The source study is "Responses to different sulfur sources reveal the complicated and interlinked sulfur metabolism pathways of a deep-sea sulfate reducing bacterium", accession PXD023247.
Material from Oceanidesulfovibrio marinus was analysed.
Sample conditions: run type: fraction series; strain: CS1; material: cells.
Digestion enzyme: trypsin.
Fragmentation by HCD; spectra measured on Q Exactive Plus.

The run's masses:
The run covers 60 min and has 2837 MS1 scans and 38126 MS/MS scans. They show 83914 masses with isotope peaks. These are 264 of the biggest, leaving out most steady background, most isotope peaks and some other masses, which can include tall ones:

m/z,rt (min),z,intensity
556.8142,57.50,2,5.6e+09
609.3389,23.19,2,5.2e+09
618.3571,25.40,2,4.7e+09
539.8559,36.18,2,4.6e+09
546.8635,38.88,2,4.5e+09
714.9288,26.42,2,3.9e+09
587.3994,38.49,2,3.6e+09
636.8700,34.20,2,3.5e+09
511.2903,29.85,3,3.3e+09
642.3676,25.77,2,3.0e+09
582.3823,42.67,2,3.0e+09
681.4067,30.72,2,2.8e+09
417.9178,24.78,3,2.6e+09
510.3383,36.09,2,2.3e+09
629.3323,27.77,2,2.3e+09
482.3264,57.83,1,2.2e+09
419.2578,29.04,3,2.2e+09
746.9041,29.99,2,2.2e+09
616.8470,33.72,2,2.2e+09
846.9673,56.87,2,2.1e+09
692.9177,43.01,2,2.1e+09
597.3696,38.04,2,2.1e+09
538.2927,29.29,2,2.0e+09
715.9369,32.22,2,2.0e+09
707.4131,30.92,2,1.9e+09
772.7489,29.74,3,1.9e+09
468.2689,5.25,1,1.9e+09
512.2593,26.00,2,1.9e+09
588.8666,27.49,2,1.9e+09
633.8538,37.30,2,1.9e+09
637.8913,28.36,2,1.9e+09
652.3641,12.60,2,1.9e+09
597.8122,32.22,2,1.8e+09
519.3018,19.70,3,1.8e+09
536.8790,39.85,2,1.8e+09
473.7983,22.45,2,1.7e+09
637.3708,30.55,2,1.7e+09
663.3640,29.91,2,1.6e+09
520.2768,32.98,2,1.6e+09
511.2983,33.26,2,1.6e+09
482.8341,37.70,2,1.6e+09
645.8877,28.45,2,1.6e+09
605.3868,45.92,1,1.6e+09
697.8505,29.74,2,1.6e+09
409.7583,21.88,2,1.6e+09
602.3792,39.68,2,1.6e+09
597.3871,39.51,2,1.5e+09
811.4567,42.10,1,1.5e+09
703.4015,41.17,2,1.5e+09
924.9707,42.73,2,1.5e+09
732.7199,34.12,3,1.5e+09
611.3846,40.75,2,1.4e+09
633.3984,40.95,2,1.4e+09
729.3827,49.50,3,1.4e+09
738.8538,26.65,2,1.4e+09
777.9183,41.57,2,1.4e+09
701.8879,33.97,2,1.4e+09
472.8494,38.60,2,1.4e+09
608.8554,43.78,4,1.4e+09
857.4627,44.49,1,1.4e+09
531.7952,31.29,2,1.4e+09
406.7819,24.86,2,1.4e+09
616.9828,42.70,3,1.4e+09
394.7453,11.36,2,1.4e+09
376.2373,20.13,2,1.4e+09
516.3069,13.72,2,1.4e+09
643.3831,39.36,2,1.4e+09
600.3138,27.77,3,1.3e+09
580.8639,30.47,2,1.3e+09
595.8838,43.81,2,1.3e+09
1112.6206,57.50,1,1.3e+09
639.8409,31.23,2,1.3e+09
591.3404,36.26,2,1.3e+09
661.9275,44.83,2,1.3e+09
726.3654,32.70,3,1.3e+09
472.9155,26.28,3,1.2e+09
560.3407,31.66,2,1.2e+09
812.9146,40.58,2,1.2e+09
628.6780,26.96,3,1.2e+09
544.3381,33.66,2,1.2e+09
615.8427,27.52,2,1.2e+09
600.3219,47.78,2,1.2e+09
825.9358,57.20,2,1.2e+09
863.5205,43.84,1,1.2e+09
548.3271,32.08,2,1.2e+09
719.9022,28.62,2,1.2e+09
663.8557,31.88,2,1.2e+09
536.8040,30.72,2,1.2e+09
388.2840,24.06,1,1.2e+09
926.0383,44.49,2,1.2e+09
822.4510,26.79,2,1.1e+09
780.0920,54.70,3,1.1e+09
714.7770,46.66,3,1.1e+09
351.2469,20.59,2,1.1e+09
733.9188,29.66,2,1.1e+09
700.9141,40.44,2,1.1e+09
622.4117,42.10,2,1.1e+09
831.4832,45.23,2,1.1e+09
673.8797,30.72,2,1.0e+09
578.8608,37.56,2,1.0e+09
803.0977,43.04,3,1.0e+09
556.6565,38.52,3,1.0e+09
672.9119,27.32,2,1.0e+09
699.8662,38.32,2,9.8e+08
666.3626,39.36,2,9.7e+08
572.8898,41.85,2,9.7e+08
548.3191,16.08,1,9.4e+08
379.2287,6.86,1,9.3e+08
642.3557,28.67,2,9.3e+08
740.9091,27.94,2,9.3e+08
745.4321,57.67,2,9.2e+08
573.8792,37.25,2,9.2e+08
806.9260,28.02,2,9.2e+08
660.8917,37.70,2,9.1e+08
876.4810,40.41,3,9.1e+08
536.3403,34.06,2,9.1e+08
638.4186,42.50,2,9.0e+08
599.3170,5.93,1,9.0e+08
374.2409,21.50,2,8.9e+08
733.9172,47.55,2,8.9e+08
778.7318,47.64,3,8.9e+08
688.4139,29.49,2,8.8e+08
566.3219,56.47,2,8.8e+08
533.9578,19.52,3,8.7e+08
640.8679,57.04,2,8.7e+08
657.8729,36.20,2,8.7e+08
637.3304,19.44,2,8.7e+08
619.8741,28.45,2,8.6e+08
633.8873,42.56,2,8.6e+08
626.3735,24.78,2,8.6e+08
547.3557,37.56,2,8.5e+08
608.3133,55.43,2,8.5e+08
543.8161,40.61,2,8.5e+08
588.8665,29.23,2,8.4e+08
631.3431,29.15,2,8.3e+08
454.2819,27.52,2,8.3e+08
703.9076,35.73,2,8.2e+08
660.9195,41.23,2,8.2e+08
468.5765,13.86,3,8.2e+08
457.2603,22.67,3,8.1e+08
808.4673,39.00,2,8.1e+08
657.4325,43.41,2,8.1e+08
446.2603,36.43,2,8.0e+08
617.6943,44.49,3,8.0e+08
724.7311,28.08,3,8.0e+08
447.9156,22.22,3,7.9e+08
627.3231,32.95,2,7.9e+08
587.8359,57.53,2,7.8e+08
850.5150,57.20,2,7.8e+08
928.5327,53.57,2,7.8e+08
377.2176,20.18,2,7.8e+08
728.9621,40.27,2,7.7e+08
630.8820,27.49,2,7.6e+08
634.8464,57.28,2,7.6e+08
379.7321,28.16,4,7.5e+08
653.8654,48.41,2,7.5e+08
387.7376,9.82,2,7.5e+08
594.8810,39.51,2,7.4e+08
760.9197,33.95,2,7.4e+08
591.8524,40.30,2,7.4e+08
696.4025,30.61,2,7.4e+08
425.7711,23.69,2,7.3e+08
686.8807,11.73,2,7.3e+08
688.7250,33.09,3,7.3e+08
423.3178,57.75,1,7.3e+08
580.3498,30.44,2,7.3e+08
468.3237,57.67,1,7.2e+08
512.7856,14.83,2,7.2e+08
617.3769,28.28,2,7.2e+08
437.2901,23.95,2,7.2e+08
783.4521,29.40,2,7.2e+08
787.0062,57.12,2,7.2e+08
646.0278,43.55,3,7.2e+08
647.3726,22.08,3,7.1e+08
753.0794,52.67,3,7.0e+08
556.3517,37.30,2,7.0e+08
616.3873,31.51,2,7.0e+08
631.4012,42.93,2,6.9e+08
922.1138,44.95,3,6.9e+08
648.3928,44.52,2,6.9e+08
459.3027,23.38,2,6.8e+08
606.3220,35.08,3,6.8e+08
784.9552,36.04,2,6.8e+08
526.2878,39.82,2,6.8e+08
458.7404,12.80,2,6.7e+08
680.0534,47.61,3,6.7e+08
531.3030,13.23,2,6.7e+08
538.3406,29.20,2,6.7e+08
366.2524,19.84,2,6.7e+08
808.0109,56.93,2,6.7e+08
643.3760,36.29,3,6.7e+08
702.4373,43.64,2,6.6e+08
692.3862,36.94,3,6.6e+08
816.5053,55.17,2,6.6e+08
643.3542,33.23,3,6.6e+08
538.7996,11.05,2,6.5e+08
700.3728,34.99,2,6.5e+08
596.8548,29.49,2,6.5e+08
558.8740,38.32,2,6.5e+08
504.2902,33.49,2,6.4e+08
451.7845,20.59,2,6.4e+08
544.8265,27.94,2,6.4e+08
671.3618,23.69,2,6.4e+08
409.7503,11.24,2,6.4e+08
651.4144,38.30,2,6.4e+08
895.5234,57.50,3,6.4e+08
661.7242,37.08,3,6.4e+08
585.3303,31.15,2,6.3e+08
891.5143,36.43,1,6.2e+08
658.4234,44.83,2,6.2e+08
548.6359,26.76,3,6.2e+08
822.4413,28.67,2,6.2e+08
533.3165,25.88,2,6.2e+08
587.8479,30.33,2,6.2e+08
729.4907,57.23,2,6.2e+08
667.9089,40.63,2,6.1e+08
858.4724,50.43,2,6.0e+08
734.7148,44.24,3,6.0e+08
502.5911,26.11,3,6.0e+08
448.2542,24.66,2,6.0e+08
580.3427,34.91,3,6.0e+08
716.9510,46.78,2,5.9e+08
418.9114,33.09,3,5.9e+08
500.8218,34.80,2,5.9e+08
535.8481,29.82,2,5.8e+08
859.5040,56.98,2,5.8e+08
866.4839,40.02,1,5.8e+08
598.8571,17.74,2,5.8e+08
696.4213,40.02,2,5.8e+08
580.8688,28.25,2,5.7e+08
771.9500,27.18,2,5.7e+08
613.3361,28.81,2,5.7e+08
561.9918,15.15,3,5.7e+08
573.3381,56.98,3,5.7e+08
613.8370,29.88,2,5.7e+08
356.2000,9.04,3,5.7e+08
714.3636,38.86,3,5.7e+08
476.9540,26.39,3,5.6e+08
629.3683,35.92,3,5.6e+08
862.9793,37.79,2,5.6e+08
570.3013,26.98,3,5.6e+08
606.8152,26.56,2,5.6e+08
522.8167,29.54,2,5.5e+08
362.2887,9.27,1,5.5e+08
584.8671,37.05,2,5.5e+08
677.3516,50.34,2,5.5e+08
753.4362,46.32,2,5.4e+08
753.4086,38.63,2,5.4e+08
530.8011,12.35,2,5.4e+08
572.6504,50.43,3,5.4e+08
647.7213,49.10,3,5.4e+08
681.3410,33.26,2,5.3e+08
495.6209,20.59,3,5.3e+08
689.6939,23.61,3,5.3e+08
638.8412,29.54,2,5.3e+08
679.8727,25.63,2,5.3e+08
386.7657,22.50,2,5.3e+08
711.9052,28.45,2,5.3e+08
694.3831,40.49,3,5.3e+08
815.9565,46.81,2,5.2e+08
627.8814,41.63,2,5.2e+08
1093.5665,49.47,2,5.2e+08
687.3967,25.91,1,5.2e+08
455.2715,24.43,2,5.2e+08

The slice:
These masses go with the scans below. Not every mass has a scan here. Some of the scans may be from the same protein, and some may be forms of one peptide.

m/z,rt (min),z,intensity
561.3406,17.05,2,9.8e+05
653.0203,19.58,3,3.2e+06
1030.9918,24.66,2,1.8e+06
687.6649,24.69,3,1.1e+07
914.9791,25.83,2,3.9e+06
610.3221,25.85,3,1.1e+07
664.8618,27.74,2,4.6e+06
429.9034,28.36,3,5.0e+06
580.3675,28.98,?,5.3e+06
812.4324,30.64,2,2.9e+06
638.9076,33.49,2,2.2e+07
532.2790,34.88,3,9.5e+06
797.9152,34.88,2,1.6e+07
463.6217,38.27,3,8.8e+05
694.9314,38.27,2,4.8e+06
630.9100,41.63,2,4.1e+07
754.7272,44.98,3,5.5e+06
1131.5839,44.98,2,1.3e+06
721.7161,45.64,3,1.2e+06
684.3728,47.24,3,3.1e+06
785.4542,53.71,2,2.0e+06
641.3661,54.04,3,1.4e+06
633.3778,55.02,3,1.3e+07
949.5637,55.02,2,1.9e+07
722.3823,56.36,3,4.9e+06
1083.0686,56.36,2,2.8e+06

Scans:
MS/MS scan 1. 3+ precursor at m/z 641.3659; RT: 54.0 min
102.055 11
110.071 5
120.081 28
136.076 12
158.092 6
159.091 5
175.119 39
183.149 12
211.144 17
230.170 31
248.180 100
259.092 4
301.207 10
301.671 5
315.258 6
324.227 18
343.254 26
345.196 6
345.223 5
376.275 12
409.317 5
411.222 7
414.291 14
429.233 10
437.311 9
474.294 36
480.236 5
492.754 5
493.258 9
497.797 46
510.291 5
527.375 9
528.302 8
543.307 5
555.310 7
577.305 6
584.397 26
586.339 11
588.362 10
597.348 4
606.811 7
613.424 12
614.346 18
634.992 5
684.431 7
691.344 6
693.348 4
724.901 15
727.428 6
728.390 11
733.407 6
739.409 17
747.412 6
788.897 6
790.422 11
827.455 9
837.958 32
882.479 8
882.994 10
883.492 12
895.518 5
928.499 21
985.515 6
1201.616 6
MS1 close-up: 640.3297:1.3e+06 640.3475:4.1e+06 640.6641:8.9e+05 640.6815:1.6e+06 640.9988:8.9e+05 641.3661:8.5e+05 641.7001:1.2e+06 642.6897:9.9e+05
Labelled peaks: none made
Matches: unassigned
Part of the spectrum fits: (+229.16)-AGNAALEELVMALHTR/3 at m/z 642.36, with 175.119 = y1, 543.307 = b4, 597.348 = y5, 614.346 = b5, 727.428 = b6, 728.390 = y6, 827.455 = y7, 985.515 = b8

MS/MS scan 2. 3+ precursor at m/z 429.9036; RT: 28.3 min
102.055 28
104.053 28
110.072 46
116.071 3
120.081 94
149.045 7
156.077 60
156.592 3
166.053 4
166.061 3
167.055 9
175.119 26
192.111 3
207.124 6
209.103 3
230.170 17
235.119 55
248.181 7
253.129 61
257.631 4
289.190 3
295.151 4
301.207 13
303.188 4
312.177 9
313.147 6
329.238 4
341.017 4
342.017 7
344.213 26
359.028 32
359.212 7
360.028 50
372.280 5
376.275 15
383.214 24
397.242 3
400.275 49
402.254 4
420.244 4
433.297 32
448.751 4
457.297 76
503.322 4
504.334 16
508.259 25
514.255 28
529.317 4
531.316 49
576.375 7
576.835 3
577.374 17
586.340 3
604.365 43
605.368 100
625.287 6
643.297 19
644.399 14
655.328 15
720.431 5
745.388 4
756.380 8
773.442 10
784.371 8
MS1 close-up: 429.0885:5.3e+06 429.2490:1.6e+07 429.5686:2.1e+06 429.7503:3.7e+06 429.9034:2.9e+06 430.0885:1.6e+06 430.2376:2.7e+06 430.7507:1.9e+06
Labelled peaks: 102.055 = imm E, 104.053 = imm M, 110.072 = imm H, 156.592 = y2²⁺, 175.119 = y1, 192.111 = y3²⁺, 230.170 = whole tag, 257.631 = y4²⁺, 295.151 = y2-NH3, 301.207 = b1, 312.177 = y2, 313.147 = y5-H2O²⁺, 372.280 = a2, 383.214 = y3, 400.275 = b2, 503.322 = a3, 514.255 = y4, 531.316 = b3, 625.287 = y5-H2O, 643.297 = y5, 644.399 = b4, 756.380 = y6, 773.442 = b5
Matches:
1. (+229.16)-AVMLEMAHR with an M+1 precursor - 0.99
Source protein: Dehydrogenase (E8L03_11100, A0ABX6NL14)

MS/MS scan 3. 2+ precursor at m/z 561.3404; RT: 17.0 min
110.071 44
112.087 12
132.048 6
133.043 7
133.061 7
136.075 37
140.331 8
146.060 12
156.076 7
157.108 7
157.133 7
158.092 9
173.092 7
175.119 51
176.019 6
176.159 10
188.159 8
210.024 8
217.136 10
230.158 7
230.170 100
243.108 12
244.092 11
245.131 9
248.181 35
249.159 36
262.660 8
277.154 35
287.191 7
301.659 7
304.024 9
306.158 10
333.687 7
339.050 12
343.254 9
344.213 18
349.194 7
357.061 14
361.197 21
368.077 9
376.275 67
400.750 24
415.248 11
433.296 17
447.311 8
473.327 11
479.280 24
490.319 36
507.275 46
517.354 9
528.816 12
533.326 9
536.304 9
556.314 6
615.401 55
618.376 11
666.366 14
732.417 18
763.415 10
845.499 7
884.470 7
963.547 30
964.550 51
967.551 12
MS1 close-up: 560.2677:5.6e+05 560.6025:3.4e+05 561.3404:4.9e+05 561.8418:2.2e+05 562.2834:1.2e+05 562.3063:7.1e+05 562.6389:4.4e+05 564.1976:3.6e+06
Labelled peaks: 136.075 = imm Y, 230.170 = whole tag, 287.191 = b1, 344.213 = b2, 376.275 = y1, 447.311 = y2, 479.280 = a3, 507.275 = b3, 615.401 = y4
Matches:
1. (+229.16)-GGYPAAK(+229.16) - 0.95
Source protein: Dystroglycan-type cadherin-like domain-containing protein (E8L03_03300, A0ABX6NBN9)

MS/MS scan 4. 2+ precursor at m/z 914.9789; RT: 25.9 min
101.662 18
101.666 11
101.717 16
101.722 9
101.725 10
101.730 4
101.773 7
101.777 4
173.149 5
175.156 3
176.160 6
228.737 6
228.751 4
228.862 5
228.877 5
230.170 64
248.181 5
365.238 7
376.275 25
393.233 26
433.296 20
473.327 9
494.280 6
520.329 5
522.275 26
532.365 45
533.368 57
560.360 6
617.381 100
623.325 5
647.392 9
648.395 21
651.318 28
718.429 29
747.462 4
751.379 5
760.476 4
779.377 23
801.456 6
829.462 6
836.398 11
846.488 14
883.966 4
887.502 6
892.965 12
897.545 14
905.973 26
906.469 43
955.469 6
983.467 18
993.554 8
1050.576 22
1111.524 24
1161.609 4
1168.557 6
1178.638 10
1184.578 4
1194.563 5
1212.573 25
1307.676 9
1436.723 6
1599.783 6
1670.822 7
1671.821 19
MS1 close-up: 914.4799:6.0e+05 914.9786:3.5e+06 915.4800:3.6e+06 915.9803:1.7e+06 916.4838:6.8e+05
Labelled peaks: 230.170 = whole tag, 365.238 = a1, 376.275 = y1, 393.233 = b1, 433.296 = y2, 494.280 = a2, 520.329 = y3, 522.275 = b2, 617.381 = y4, 623.325 = a3, 651.318 = b3, 718.429 = y5, 751.379 = a4, 779.377 = b4, 829.462 = y6-NH3, 836.398 = b5, 846.488 = y6, 905.973 = precursor-H2O²⁺, 906.469 = precursor-NH3²⁺, 955.469 = a6, 983.467 = b6, 993.554 = y7, 1050.576 = y8, 1111.524 = b7, 1161.609 = y9-NH3, 1178.638 = y9, 1184.578 = a8, 1194.563 = b8-H2O, 1212.573 = b8, 1307.676 = y10, 1436.723 = y11
Matches:
1. (+229.16)-YEEQGFQTPSGK(+229.16) - 0.99
Source protein: Dehydrogenase (E8L03_11100, A0ABX6NL14)

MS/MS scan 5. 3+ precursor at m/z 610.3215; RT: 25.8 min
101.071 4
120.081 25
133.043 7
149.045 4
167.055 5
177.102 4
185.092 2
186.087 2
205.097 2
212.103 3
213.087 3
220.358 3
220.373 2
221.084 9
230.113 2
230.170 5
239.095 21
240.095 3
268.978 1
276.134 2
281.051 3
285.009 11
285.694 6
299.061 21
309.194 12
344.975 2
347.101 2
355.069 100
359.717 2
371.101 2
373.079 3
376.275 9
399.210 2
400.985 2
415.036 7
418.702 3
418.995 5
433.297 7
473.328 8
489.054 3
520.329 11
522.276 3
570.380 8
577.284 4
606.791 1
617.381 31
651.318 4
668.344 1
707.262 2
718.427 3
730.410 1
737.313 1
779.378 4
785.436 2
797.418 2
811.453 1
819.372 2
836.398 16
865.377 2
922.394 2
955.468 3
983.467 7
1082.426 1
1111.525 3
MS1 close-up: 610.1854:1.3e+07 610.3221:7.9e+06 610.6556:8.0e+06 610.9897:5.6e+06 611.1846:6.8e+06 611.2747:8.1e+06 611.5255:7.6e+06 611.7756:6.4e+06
The same neutral mass as scan 4, in a different charge state and at about the same time. The peaks in common include scan 4's b5, b6, b7, y1, y2, y3, y4 and y5.
Labelled peaks: 101.071 = imm Q, 120.081 = imm F, 230.170 = whole tag, 309.194 = y4²⁺, 359.717 = y5²⁺, 376.275 = y1, 433.297 = y2, 520.329 = y3, 522.276 = b2, 617.381 = y4, 651.318 = b3, 718.427 = y5, 779.378 = b4, 819.372 = b5-NH3, 836.398 = b5, 955.468 = a6, 983.467 = b6, 1111.525 = b7
Matches:
1. (+229.16)-YEEQGFQTPSGK(+229.16) - 0.99
Source protein: Dehydrogenase (E8L03_11100, A0ABX6NL14)

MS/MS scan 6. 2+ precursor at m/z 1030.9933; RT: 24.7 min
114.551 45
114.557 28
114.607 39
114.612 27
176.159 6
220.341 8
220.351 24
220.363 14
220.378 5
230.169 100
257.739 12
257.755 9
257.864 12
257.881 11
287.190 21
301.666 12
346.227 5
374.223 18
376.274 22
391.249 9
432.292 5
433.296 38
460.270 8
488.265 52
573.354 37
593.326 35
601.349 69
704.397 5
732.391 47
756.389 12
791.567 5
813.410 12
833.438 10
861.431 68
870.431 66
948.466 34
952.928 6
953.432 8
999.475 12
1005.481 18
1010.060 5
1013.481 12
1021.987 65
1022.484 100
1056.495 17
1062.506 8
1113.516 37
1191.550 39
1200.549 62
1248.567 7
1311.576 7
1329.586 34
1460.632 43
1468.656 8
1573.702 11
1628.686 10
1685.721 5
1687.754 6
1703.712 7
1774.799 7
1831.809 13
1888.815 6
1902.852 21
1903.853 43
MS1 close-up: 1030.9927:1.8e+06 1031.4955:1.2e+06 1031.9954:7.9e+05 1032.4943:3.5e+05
Labelled peaks: 230.169 = whole tag, 287.190 = b1, 346.227 = a2, 374.223 = b2, 376.274 = y1, 433.296 = y2, 460.270 = a3, 488.265 = b3, 573.354 = a4, 593.326 = y3, 601.349 = b4, 704.397 = a5, 732.391 = b5, 756.389 = y4, 813.410 = y5, 833.438 = a6, 861.431 = b6, 870.431 = y6, 948.466 = b7, 999.475 = y7, 1005.481 = b8, 1021.987 = precursor-H2O²⁺, 1022.484 = precursor-NH3²⁺, 1056.495 = y8, 1062.506 = b9, 1113.516 = y9, 1191.550 = b10, 1200.549 = y10, 1248.567 = b11, 1311.576 = y11-H2O, 1329.586 = y11, 1460.632 = y12, 1468.656 = b13, 1573.702 = y13, 1628.686 = b14, 1687.754 = y14, 1774.799 = y15
Matches:
1. (+229.16)-GSNIMESGGEGGYC(+57.02)GK(+229.16) - 0.99
Source protein: Dehydrogenase (E8L03_11100, A0ABX6NL14)

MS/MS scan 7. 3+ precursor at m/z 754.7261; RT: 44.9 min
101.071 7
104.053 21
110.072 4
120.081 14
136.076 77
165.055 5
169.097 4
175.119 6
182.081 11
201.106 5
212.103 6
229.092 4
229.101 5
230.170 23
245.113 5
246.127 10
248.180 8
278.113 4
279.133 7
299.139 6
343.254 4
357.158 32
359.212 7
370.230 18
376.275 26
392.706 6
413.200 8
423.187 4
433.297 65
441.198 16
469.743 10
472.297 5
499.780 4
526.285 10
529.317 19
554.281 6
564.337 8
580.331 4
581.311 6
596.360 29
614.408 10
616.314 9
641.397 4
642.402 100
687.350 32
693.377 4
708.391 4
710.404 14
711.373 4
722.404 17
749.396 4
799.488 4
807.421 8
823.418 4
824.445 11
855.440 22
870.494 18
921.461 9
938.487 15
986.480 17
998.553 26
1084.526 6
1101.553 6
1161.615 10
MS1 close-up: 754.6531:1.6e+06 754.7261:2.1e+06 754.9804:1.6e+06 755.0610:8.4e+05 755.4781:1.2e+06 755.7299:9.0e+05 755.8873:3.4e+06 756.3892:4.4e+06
Labelled peaks: 101.071 = imm Q, 104.053 = imm M, 136.076 = imm Y, 201.106 = PM-CO internal, 229.092 = NN internal, 229.101 = PM internal, 230.170 = whole tag, 278.113 = YN internal, 357.158 = PMQ internal, 359.212 = b1, 376.275 = y1, 433.297 = y2, 469.743 = y6²⁺, 472.297 = b2, 529.317 = b3, 596.360 = y3, 614.408 = a4, 642.402 = b4, 693.377 = y4-NH3, 710.404 = y4, 807.421 = y5-NH3, 824.445 = y5, 870.494 = b6, 921.461 = y6-NH3, 938.487 = y6, 998.553 = b7, 1084.526 = y7-NH3, 1101.553 = y7, 1161.615 = b8
Matches:
1. (+229.16)-ELGLPMQYYNNNYGK(+229.16) - 0.99
Source protein: Dystroglycan-type cadherin-like domain-containing protein (E8L03_03300, A0ABX6NBN9)

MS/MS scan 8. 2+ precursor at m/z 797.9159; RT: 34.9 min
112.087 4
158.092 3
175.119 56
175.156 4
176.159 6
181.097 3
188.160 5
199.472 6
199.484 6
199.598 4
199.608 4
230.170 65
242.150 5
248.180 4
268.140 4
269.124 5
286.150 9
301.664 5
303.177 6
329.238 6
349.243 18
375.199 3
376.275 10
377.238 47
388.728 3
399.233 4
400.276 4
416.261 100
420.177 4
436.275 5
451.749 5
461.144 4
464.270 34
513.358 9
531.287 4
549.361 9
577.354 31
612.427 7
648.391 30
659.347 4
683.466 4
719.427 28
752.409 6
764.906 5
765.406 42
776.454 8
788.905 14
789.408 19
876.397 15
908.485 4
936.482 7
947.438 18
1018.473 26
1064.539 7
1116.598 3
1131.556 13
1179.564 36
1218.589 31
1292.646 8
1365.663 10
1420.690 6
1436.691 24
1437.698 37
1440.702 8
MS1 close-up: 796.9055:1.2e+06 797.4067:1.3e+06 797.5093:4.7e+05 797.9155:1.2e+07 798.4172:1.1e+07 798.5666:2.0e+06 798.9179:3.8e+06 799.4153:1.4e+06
Labelled peaks: 112.087 = imm R-NH3, 158.092 = y1-NH3, 175.119 = y1, 230.170 = whole tag, 242.150 = LQ internal, 286.150 = y2-NH3, 303.177 = y2, 349.243 = a1, 377.238 = b1, 399.233 = y3-NH3, 416.261 = y3, 436.275 = a2, 464.270 = b2, 531.287 = y4, 549.361 = a3, 577.354 = b3, 648.391 = b4, 659.347 = y6, 719.427 = b5, 776.454 = b6, 788.905 = precursor-H2O²⁺, 789.408 = precursor-H2O²⁺ iso1, 876.397 = y8, 908.485 = a7, 936.482 = b7, 947.438 = y9, 1018.473 = y10, 1064.539 = b9, 1131.556 = y11, 1179.564 = b10, 1218.589 = y12, 1292.646 = b11
Matches:
1. (+229.16)-FSLAAGC(+57.02)GADLQR - 0.99
Source protein: Dystroglycan-type cadherin-like domain-containing protein (E8L03_03300, A0ABX6NBN9)

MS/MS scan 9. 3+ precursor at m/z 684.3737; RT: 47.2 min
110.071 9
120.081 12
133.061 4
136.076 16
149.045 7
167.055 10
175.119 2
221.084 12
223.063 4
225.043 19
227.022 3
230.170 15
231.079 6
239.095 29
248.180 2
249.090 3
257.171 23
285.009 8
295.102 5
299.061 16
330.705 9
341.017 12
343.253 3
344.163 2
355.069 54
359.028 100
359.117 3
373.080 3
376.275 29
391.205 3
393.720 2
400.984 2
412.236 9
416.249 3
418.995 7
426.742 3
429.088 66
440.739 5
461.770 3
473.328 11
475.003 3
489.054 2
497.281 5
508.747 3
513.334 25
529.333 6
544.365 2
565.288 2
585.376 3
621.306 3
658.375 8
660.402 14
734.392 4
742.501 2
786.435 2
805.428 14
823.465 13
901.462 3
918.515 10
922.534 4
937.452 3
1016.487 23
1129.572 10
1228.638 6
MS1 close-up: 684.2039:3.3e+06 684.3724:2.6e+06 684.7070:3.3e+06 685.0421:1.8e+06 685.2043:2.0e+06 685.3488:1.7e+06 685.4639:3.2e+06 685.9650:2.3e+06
Labelled peaks: 110.071 = imm H, 120.081 = imm F, 136.076 = imm Y, 230.170 = whole tag, 257.171 = y2²⁺, 330.705 = y3²⁺, 359.117 = QDD internal, 376.275 = y1, 412.236 = y4²⁺, 416.249 = b1, 461.770 = y5²⁺, 513.334 = y2, 529.333 = b2, 658.375 = b3, 660.402 = y3, 786.435 = b4, 823.465 = y4, 901.462 = b5, 922.534 = y5, 1016.487 = b6, 1129.572 = b7, 1228.638 = b8
Matches:
1. (+229.16)-WLEQDDIVYFHK(+229.16) - 0.99
Source protein: Dehydrogenase (E8L03_11100, A0ABX6NL14)

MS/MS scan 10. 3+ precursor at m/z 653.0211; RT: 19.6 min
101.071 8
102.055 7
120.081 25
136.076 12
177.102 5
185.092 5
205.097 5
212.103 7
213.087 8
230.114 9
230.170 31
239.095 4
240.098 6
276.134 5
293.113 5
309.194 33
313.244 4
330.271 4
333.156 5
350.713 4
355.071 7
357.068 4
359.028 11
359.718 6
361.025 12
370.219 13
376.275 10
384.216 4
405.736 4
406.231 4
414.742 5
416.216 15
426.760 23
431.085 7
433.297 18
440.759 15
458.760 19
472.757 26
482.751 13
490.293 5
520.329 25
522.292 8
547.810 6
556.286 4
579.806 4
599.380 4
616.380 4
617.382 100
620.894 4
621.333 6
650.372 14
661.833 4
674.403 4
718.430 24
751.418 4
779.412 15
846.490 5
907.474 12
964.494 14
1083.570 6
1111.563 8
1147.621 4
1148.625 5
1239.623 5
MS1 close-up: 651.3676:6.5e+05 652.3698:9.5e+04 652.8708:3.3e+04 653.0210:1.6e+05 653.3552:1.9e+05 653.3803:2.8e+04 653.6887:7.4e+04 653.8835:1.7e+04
Relative to scan 4, the neutral mass is about 128.10 Da heavier. Recurring here: that scan's y1, y2, y3, y4, y5 and y6. Shifted by that mass: that scan's b2 to 650.372 (b3 here), b3 to 779.412 (b4 here), b4 to 907.474 (b5 here), b5 to 964.494 (b6 here), b6 to 1111.563 (b7 here).
Labelled peaks: 101.071 = imm Q, 102.055 = imm E, 120.081 = imm F, 136.076 = imm Y, 177.102 = GF-CO internal, 185.092 = PS internal, 205.097 = GF internal, 212.103 = QT-H2O internal, 230.114 = QT internal, 230.170 = whole tag, 276.134 = FQ internal, 293.113 = YE internal, 309.194 = y4²⁺, 330.271 = a1, 333.156 = QGF internal, 350.713 = y5-H2O²⁺, 359.718 = y5²⁺, 376.275 = y1, 414.742 = y6-H2O²⁺, 433.297 = y2, 482.751 = b6²⁺, 520.329 = y3, 556.286 = b7²⁺, 617.382 = y4, 650.372 = b3, 661.833 = b9-H2O²⁺, 718.430 = y5, 751.418 = a4, 779.412 = b4, 846.490 = y6, 907.474 = b5, 964.494 = b6, 1083.570 = a7, 1111.563 = b7, 1239.623 = b8
Matches:
1. K(+229.16)YEEQGFQTPSGK(+229.16) - 0.98
Source protein: Dehydrogenase (E8L03_11100, A0ABX6NL14)

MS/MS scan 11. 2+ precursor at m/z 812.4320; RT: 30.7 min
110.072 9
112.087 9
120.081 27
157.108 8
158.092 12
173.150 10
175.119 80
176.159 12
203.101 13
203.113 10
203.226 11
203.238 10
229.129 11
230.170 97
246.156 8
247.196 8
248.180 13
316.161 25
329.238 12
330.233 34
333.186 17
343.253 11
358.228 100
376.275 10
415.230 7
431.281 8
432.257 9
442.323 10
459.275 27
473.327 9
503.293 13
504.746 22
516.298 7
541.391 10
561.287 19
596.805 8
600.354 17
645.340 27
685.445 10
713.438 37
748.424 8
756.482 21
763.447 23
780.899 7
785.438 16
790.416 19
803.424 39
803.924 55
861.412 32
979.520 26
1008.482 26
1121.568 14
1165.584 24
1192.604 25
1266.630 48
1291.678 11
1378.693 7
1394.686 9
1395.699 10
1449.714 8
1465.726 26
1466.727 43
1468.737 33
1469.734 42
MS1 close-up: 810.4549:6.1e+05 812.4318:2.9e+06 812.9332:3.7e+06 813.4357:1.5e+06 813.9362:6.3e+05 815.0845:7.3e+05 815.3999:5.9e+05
Labelled peaks: 112.087 = imm R-NH3, 120.081 = imm F, 157.108 = y1-H2O, 158.092 = y1-NH3, 175.119 = y1, 229.129 = y2-NH3, 230.170 = whole tag, 246.156 = y2, 316.161 = y3-NH3, 330.233 = a1, 333.186 = y3, 358.228 = b1, 415.230 = y4-NH3, 431.281 = a2, 432.257 = y4, 459.275 = b2, 503.293 = y5, 516.298 = b3, 645.340 = b4, 763.447 = y7, 803.424 = precursor-H2O²⁺, 803.924 = precursor-NH3²⁺, 861.412 = b6, 979.520 = y9, 1008.482 = b7, 1121.568 = b8, 1165.584 = y11, 1192.604 = b9, 1266.630 = y12, 1291.678 = b10, 1378.693 = b11
Matches:
1. (+229.16)-QTGESEFLAVSAR - 0.99
Source protein: Type I-E CRISPR-associated protein Cas6/Cse3/CasE (cas6e, A0ABX6NEJ7)

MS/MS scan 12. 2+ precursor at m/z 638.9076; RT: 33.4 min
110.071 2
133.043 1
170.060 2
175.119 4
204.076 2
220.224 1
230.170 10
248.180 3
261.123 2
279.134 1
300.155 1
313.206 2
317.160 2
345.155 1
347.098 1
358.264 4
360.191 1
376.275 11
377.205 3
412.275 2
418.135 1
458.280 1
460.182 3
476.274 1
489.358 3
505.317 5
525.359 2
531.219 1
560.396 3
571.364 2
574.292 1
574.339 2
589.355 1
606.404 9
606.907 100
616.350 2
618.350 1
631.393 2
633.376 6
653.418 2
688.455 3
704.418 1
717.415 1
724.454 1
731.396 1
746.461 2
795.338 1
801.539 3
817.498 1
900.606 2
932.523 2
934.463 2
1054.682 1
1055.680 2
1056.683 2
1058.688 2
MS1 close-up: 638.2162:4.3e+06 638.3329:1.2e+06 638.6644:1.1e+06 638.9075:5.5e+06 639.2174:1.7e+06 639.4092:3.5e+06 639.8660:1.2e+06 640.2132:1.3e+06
Labelled peaks: 230.170 = whole tag, 358.264 = y1-H2O, 376.275 = y1, 377.205 = b1, 412.275 = b2-CH4SO, 476.274 = b2, 489.358 = y2, 525.359 = b3-CH4SO, 560.396 = y3, 589.355 = b3, 606.907 = precursor-CH4SO²⁺, 653.418 = b4-CH4SO, 688.455 = y4, 717.415 = b4, 724.454 = b5-CH4SO, 801.539 = y5, 900.606 = y6
Matches:
1. (+229.16)-M(+15.99)VIQALK(+229.16) - 0.90
Source protein: Dehydrogenase (E8L03_11100, A0ABX6NL14)

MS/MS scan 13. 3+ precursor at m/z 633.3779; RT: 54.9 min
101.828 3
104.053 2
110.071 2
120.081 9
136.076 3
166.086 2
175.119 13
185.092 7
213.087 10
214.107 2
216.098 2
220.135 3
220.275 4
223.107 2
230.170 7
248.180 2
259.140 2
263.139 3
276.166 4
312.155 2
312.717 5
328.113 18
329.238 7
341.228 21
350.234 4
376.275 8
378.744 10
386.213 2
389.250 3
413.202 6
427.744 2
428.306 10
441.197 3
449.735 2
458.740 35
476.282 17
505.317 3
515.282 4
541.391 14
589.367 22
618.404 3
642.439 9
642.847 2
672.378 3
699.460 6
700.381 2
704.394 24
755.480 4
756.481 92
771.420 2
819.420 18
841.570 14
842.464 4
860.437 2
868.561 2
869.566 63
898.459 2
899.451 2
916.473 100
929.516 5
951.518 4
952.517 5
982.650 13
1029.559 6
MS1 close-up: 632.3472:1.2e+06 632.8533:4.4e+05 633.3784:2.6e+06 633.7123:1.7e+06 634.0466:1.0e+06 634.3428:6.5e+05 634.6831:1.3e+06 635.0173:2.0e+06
Labelled peaks: 175.119 = y1, 185.092 = PD-CO internal, 213.087 = PD internal, 216.098 = TGG internal, 230.170 = whole tag, 259.140 = y2-NH3, 276.166 = y2, 328.113 = PDD internal, 329.238 = b1, 389.250 = y3, 428.306 = b2, 441.197 = LPDD internal, 449.735 = y8-H2O²⁺, 458.740 = y8²⁺, 476.282 = y4, 515.282 = y9²⁺, 541.391 = b3, 589.367 = y5, 642.439 = b4, 699.460 = b5, 704.394 = y6, 756.481 = b6, 819.420 = y7, 841.570 = a7, 869.566 = b7, 898.459 = y8-H2O, 899.451 = y8-NH3, 916.473 = y8, 982.650 = b8, 1029.559 = y9
Matches:
1. (+229.16)-VVLTGGLLPDDISLTR - 0.99
Source protein: Dystroglycan-type cadherin-like domain-containing protein (E8L03_03300, A0ABX6NBN9)

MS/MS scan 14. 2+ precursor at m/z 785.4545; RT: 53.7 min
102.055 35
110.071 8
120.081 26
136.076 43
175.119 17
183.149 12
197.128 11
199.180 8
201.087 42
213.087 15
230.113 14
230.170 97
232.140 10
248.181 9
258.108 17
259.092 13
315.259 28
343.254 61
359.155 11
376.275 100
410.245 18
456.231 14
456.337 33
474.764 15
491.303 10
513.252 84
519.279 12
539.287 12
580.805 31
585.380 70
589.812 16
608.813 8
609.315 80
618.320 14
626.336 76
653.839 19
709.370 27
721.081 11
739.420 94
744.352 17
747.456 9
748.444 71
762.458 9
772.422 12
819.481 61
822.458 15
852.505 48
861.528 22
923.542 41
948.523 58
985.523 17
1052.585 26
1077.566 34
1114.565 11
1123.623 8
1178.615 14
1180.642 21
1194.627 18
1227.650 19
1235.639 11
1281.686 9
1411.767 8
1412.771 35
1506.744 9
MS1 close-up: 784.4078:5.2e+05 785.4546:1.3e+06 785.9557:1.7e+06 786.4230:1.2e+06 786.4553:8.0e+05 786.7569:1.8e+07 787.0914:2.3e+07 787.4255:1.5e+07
Labelled peaks: 102.055 = imm E, 136.076 = imm Y, 230.170 = whole tag, 315.259 = a1, 343.254 = b1, 376.275 = y1, 456.337 = b2, 491.303 = y2, 519.279 = LEYL internal, 585.380 = b3, 709.370 = y4, 748.444 = b4, 822.458 = y5, 861.528 = b5, 985.523 = y6, 1114.565 = y7, 1194.627 = b8, 1227.650 = y8
Matches:
1. (+229.16)-ILEYLSMDK(+229.16) - 0.99
Source protein: Dystroglycan-type cadherin-like domain-containing protein (E8L03_03300, A0ABX6NBN9)

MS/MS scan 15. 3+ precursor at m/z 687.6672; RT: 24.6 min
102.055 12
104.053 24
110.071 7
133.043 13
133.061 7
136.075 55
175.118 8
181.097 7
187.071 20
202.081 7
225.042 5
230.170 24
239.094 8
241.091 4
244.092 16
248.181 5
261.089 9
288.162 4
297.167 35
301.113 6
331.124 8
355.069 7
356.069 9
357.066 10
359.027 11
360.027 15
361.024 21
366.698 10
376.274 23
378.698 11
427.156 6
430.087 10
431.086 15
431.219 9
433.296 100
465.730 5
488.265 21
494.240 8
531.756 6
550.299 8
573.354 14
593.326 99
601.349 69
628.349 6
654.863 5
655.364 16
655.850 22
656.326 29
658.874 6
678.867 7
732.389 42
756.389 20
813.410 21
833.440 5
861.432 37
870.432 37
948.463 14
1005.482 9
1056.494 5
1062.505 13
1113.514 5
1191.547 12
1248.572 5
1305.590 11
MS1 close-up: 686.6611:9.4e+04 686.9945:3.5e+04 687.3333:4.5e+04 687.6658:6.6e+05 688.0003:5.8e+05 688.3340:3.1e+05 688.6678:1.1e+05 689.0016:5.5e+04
The same neutral mass as scan 6, at another charge and at about the same time. Recurring here: scan 6's y1, y2, y3, y4, y5, y6, y8 and y9.
Labelled peaks: 102.055 = imm E, 104.053 = imm M, 133.043 = imm C(cam), 136.075 = imm Y, 187.071 = GE internal, 202.081 = SN internal, 230.170 = whole tag, 244.092 = GGE internal, 261.089 = ME internal, 297.167 = y3²⁺, 301.113 = GGEG internal, 331.124 = ESGG internal, 376.274 = y1, 378.698 = y4²⁺, 433.296 = y2, 488.265 = b3, 573.354 = a4, 593.326 = y3, 601.349 = b4, 732.389 = b5, 756.389 = y4, 813.410 = y5, 833.440 = a6, 861.432 = b6, 870.432 = y6, 948.463 = b7, 1005.482 = b8, 1056.494 = y8, 1062.505 = b9, 1113.514 = y9, 1191.547 = b10, 1248.572 = b11, 1305.590 = b12
Matches:
1. (+229.16)-GSNIMESGGEGGYC(+57.02)GK(+229.16) - 0.99
Source protein: Dehydrogenase (E8L03_11100, A0ABX6NL14)

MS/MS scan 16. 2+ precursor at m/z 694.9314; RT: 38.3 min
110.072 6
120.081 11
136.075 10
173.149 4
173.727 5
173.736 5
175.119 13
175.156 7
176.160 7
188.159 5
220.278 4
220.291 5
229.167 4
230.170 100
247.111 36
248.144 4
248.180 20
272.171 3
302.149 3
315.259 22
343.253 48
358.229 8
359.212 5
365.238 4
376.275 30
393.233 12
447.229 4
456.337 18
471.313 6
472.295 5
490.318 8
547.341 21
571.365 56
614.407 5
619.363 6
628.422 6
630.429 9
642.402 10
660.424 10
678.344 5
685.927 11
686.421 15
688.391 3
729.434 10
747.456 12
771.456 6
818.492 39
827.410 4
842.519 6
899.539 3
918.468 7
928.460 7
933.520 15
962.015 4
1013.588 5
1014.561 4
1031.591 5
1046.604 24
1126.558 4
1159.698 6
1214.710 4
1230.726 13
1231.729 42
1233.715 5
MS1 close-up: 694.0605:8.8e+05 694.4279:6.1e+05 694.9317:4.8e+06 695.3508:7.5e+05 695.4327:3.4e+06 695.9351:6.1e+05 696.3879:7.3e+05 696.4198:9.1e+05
Labelled peaks: 230.170 = whole tag, 315.259 = a1, 343.253 = b1, 376.275 = y1, 456.337 = b2, 490.318 = y2, 547.341 = y3, 571.365 = b3, 614.407 = a4, 642.402 = b4, 660.424 = y4, 685.927 = precursor-H2O²⁺, 686.421 = precursor-NH3²⁺, 729.434 = b5, 747.456 = y5, 818.492 = y6, 842.519 = b6, 899.539 = b7, 933.520 = y7, 1013.588 = b8, 1046.604 = y8
Matches:
1. (+229.16)-ILDASLGNK(+229.16) - 0.99
Source protein: Dystroglycan-type cadherin-like domain-containing protein (E8L03_03300, A0ABX6NBN9)

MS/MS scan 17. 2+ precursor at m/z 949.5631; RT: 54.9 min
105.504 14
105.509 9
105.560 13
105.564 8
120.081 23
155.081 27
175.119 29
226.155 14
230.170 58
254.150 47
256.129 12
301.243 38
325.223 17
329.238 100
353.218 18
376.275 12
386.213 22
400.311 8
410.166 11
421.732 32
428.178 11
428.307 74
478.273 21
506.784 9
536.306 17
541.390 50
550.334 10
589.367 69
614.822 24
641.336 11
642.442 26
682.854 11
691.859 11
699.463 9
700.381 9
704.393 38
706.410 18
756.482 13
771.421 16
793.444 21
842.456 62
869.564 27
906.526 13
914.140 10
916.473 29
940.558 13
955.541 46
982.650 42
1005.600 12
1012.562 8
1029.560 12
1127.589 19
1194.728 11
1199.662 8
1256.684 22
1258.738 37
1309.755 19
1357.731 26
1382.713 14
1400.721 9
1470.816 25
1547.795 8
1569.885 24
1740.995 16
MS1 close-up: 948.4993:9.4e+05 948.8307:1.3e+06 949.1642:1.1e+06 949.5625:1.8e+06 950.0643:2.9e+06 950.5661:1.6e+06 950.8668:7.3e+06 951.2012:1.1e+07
Same neutral mass as scan 13, at another charge and at about the same time. Shared peaks include that scan's b6, b7, b8, y1, y5, y6, y8 and y9.
Labelled peaks: 175.119 = y1, 230.170 = whole tag, 301.243 = a1, 329.238 = b1, 400.311 = a2, 428.307 = b2, 541.390 = b3, 589.367 = y5, 642.442 = b4, 699.463 = b5, 704.393 = y6, 756.482 = b6, 869.564 = b7, 916.473 = y8, 940.558 = precursor-H2O²⁺, 982.650 = b8, 1029.560 = y9, 1194.728 = b10, 1199.662 = y11, 1256.684 = y12, 1309.755 = b11, 1357.731 = y13, 1470.816 = y14, 1569.885 = y15
Matches:
1. (+229.16)-VVLTGGLLPDDISLTR - 0.99
Source protein: Dystroglycan-type cadherin-like domain-containing protein (E8L03_03300, A0ABX6NBN9)

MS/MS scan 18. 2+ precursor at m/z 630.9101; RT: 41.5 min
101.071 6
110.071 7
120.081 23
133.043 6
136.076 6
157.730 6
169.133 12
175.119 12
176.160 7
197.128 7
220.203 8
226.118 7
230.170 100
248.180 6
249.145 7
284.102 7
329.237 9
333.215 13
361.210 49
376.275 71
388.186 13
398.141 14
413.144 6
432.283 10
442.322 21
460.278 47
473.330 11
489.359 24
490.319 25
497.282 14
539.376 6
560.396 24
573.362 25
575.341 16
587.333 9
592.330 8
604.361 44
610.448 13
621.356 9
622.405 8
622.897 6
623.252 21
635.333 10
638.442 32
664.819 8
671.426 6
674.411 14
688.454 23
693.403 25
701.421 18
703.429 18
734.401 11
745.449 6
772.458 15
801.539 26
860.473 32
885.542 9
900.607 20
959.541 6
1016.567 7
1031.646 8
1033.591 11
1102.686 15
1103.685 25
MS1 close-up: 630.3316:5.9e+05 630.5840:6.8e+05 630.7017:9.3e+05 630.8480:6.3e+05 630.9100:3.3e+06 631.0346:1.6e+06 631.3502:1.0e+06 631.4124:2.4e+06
Relative to scan 12, this peptide measures about 15.99 Da lighter. Recurring here: scan 12's y1, y2, y3, y4, y5 and y6. Moved by the same mass: scan 12's b1 to 361.210, b2 to 460.278, b3 to 573.362, b4 to 701.421.
Labelled peaks: 101.071 = imm Q, 230.170 = whole tag, 333.215 = a1, 361.210 = b1, 376.275 = y1, 432.283 = a2, 460.278 = b2, 489.359 = y2, 560.396 = y3, 573.362 = b3, 671.426 = y4-NH3, 688.454 = y4, 701.421 = b4, 772.458 = b5, 801.539 = y5, 885.542 = b6, 900.607 = y6
Matches:
1. (+229.16)-MVIQALK(+229.16) - 0.99
Source protein: Dehydrogenase (E8L03_11100, A0ABX6NL14)

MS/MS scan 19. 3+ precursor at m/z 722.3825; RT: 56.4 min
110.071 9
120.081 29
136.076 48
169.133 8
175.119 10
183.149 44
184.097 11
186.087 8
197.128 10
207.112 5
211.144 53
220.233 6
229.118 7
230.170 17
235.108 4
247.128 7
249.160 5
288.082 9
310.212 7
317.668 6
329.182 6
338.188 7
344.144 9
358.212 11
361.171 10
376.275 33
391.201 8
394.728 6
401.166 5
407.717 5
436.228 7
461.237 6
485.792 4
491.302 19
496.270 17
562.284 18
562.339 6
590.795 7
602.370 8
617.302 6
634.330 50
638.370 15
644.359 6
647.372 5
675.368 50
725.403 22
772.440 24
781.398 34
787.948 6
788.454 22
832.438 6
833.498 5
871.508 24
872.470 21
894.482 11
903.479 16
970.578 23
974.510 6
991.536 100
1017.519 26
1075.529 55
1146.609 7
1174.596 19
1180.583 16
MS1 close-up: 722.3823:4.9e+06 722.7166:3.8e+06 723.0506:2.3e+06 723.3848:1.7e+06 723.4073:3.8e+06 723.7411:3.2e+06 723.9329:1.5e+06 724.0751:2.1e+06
Labelled peaks: 120.081 = imm F, 136.076 = imm Y, 230.170 = whole tag, 376.275 = y1, 491.302 = y2, 638.370 = y3, 644.359 = b3, 725.403 = y4, 832.438 = b5, 872.470 = y5, 1017.519 = b7, 1180.583 = b8
Matches:
1. (+229.16)-WIDSTGQYIFSFDK(+229.16) - 0.99
Source protein: Dystroglycan-type cadherin-like domain-containing protein (E8L03_03300, A0ABX6NBN9)
Likely interfering peptide: (+229.16)-AC(+57.02)TLLDNGVPLFPNTFR/3 at m/z 722.05, with 175.119 = y1, 461.237 = b2, 562.284 = b3, 634.330 = y5, 675.368 = b4, 781.398 = y6, 788.454 = b5, 894.482 = y7, 903.479 = b6, 991.536 = y8

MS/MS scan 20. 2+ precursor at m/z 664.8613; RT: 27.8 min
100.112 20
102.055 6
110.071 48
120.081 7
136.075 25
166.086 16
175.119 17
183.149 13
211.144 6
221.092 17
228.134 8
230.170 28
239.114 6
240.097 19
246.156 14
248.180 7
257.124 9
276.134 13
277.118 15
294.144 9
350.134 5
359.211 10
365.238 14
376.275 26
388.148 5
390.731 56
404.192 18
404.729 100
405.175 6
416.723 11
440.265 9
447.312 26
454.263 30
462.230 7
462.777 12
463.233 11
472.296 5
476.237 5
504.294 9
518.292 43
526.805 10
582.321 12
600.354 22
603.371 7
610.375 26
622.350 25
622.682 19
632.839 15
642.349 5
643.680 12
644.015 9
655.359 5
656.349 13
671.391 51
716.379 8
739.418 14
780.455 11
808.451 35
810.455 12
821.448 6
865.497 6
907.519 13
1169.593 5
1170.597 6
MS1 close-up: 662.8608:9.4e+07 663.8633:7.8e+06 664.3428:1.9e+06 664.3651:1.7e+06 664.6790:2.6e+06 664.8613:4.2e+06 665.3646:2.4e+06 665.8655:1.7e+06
Labelled peaks: 102.055 = imm E, 110.071 = imm H, 120.081 = imm F, 166.086 = y1, 228.134 = VQ internal, 230.170 = whole tag, 257.124 = QQ internal, 276.134 = y2-H2O, 277.118 = y2-NH3, 294.144 = y2, 359.211 = b1, 404.192 = y3-H2O, 404.729 = b5²⁺, 405.175 = y3-NH3, 454.263 = b6²⁺, 472.296 = b2, 518.292 = b7²⁺, 582.321 = b8²⁺, 600.354 = b3, 656.349 = precursor-NH3²⁺, 671.391 = b4, 780.455 = a5, 808.451 = b5, 907.519 = b6
Matches:
1. (+229.16)-ELQAHVQQF - 0.99
Source protein: Dehydrogenase (E8L03_11100, A0ABX6NL14)

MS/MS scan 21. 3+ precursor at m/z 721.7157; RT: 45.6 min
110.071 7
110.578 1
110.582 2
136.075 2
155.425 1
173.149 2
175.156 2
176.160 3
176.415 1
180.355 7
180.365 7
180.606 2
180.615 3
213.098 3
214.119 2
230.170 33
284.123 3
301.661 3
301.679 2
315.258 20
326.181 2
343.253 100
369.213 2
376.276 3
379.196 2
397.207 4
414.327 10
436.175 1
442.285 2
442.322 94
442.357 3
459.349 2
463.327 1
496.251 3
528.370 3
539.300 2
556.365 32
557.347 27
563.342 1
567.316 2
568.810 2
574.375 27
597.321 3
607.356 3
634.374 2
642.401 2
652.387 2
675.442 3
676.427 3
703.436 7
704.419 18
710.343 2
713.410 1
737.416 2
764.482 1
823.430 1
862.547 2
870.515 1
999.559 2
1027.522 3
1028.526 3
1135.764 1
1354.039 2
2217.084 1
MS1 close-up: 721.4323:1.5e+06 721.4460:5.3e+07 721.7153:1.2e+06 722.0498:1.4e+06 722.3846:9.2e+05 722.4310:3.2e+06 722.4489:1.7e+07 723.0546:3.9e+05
Labelled peaks: 110.071 = imm H, 136.075 = imm Y, 230.170 = whole tag, 315.258 = a1, 343.253 = b1, 496.251 = y4, 568.810 = b8²⁺, 597.321 = b9²⁺, 642.401 = b4, 710.343 = y6, 823.430 = y7, 870.515 = b6, 999.559 = b7, 1027.522 = y9, 1028.526 = y9 iso1
Matches:
1. (+229.16)-LGLEVEEHGFLVDGYTR - 0.90
Source protein: Type I-E CRISPR-associated protein Cas6/Cse3/CasE (cas6e, A0ABX6NEJ7)

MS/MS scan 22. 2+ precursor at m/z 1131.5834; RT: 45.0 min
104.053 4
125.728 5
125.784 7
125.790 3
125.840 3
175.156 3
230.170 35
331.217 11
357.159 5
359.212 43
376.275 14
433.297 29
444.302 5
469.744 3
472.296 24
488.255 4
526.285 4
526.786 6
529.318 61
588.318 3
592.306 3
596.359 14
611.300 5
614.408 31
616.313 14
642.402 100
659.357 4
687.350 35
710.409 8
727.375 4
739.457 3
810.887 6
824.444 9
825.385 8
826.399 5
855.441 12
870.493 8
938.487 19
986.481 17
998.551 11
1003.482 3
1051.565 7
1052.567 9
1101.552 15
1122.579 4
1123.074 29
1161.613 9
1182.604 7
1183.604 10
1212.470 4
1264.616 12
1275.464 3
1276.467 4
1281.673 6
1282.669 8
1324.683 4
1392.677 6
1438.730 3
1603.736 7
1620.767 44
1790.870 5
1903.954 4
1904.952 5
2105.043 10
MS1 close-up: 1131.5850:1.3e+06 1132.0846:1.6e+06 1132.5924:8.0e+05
Same neutral mass as scan 7, at another charge and at about the same time. The peaks in common include that scan's b8, y1, y2, y3, y4, y5, y6 and y7.
Labelled peaks: 104.053 = imm M, 230.170 = whole tag, 331.217 = a1, 357.159 = PMQ internal, 359.212 = b1, 376.275 = y1, 433.297 = y2, 444.302 = a2, 472.296 = b2, 529.318 = b3, 596.359 = y3, 614.408 = a4, 642.402 = b4, 710.409 = y4, 739.457 = b5, 810.887 = y11²⁺, 824.444 = y5, 870.493 = b6, 938.487 = y6, 998.551 = b7, 1101.552 = y7, 1122.579 = precursor-H2O²⁺, 1123.074 = precursor-NH3²⁺, 1161.613 = b8, 1264.616 = y8, 1324.683 = b9, 1392.677 = y9, 1438.730 = b10, 1603.736 = y11-NH3, 1620.767 = y11, 1790.870 = y13, 1903.954 = y14, 1904.952 = y14 iso1
Matches:
1. (+229.16)-ELGLPMQYYNNNYGK(+229.16) - 0.99
Source protein: Dystroglycan-type cadherin-like domain-containing protein (E8L03_03300, A0ABX6NBN9)

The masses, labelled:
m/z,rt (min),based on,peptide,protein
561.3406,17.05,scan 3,(+229.16)-GGYPAAK(+229.16),Dystroglycan-type cadherin-like domain-containing protein (A0ABX6NBN9)
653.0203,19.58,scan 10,K(+229.16)YEEQGFQTPSGK(+229.16),Dehydrogenase (A0ABX6NL14)
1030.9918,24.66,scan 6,(+229.16)-GSNIMESGGEGGYC(+57.02)GK(+229.16),Dehydrogenase (A0ABX6NL14)
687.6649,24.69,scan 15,(+229.16)-GSNIMESGGEGGYC(+57.02)GK(+229.16),Dehydrogenase (A0ABX6NL14)
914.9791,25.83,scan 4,(+229.16)-YEEQGFQTPSGK(+229.16),Dehydrogenase (A0ABX6NL14)
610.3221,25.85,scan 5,(+229.16)-YEEQGFQTPSGK(+229.16),Dehydrogenase (A0ABX6NL14)
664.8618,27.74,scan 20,(+229.16)-ELQAHVQQF,Dehydrogenase (A0ABX6NL14)
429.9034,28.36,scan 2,(+229.16)-AVMLEMAHR with an M+1 precursor,Dehydrogenase (A0ABX6NL14)
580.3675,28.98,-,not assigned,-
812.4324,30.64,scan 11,(+229.16)-QTGESEFLAVSAR,cas6e
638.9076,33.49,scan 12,(+229.16)-M(+15.99)VIQALK(+229.16),Dehydrogenase (A0ABX6NL14)
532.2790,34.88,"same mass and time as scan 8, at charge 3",(+229.16)-FSLAAGC(+57.02)GADLQR,Dystroglycan-type cadherin-like domain-containing protein (A0ABX6NBN9)
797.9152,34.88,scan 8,(+229.16)-FSLAAGC(+57.02)GADLQR,Dystroglycan-type cadherin-like domain-containing protein (A0ABX6NBN9)
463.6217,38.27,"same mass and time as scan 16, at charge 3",(+229.16)-ILDASLGNK(+229.16),Dystroglycan-type cadherin-like domain-containing protein (A0ABX6NBN9)
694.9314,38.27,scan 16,(+229.16)-ILDASLGNK(+229.16),Dystroglycan-type cadherin-like domain-containing protein (A0ABX6NBN9)
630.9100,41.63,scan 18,(+229.16)-MVIQALK(+229.16),Dehydrogenase (A0ABX6NL14)
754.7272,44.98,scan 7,(+229.16)-ELGLPMQYYNNNYGK(+229.16),Dystroglycan-type cadherin-like domain-containing protein (A0ABX6NBN9)
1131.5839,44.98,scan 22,(+229.16)-ELGLPMQYYNNNYGK(+229.16),Dystroglycan-type cadherin-like domain-containing protein (A0ABX6NBN9)
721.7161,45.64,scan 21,(+229.16)-LGLEVEEHGFLVDGYTR,cas6e
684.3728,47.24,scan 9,(+229.16)-WLEQDDIVYFHK(+229.16),Dehydrogenase (A0ABX6NL14)
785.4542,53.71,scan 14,(+229.16)-ILEYLSMDK(+229.16),Dystroglycan-type cadherin-like domain-containing protein (A0ABX6NBN9)
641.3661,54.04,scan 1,not assigned,-
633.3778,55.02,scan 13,(+229.16)-VVLTGGLLPDDISLTR,Dystroglycan-type cadherin-like domain-containing protein (A0ABX6NBN9)
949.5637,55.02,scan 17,(+229.16)-VVLTGGLLPDDISLTR,Dystroglycan-type cadherin-like domain-containing protein (A0ABX6NBN9)
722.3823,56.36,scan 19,(+229.16)-WIDSTGQYIFSFDK(+229.16),Dystroglycan-type cadherin-like domain-containing protein (A0ABX6NBN9)
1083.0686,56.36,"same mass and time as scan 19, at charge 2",(+229.16)-WIDSTGQYIFSFDK(+229.16),Dystroglycan-type cadherin-like domain-containing protein (A0ABX6NBN9)

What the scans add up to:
- Scans 2, 4, 5, 6, 9, 10, 12, 15, 18 and 20: 7 peptides of Dehydrogenase (E8L03_11100, A0ABX6NL14). These scans cover residues 169-191, 252-260, 441-452, 473-481 and 525-537 of its 709 residues.
- Scans 3, 7, 8, 13, 14, 16, 17, 19 and 22: 7 peptides of Dystroglycan-type cadherin-like domain-containing protein (E8L03_03300, A0ABX6NBN9). These scans cover residues 272-280, 312-326, 392-400, 421-434, 1919-1934, 2531-2537 and 2613-2625 of its 2637 residues.
- Scans 11 and 21: 2 peptides of Type I-E CRISPR-associated protein Cas6/Cse3/CasE (cas6e, A0ABX6NEJ7). These scans cover residues 43-55 and 145-161 of its 217 residues.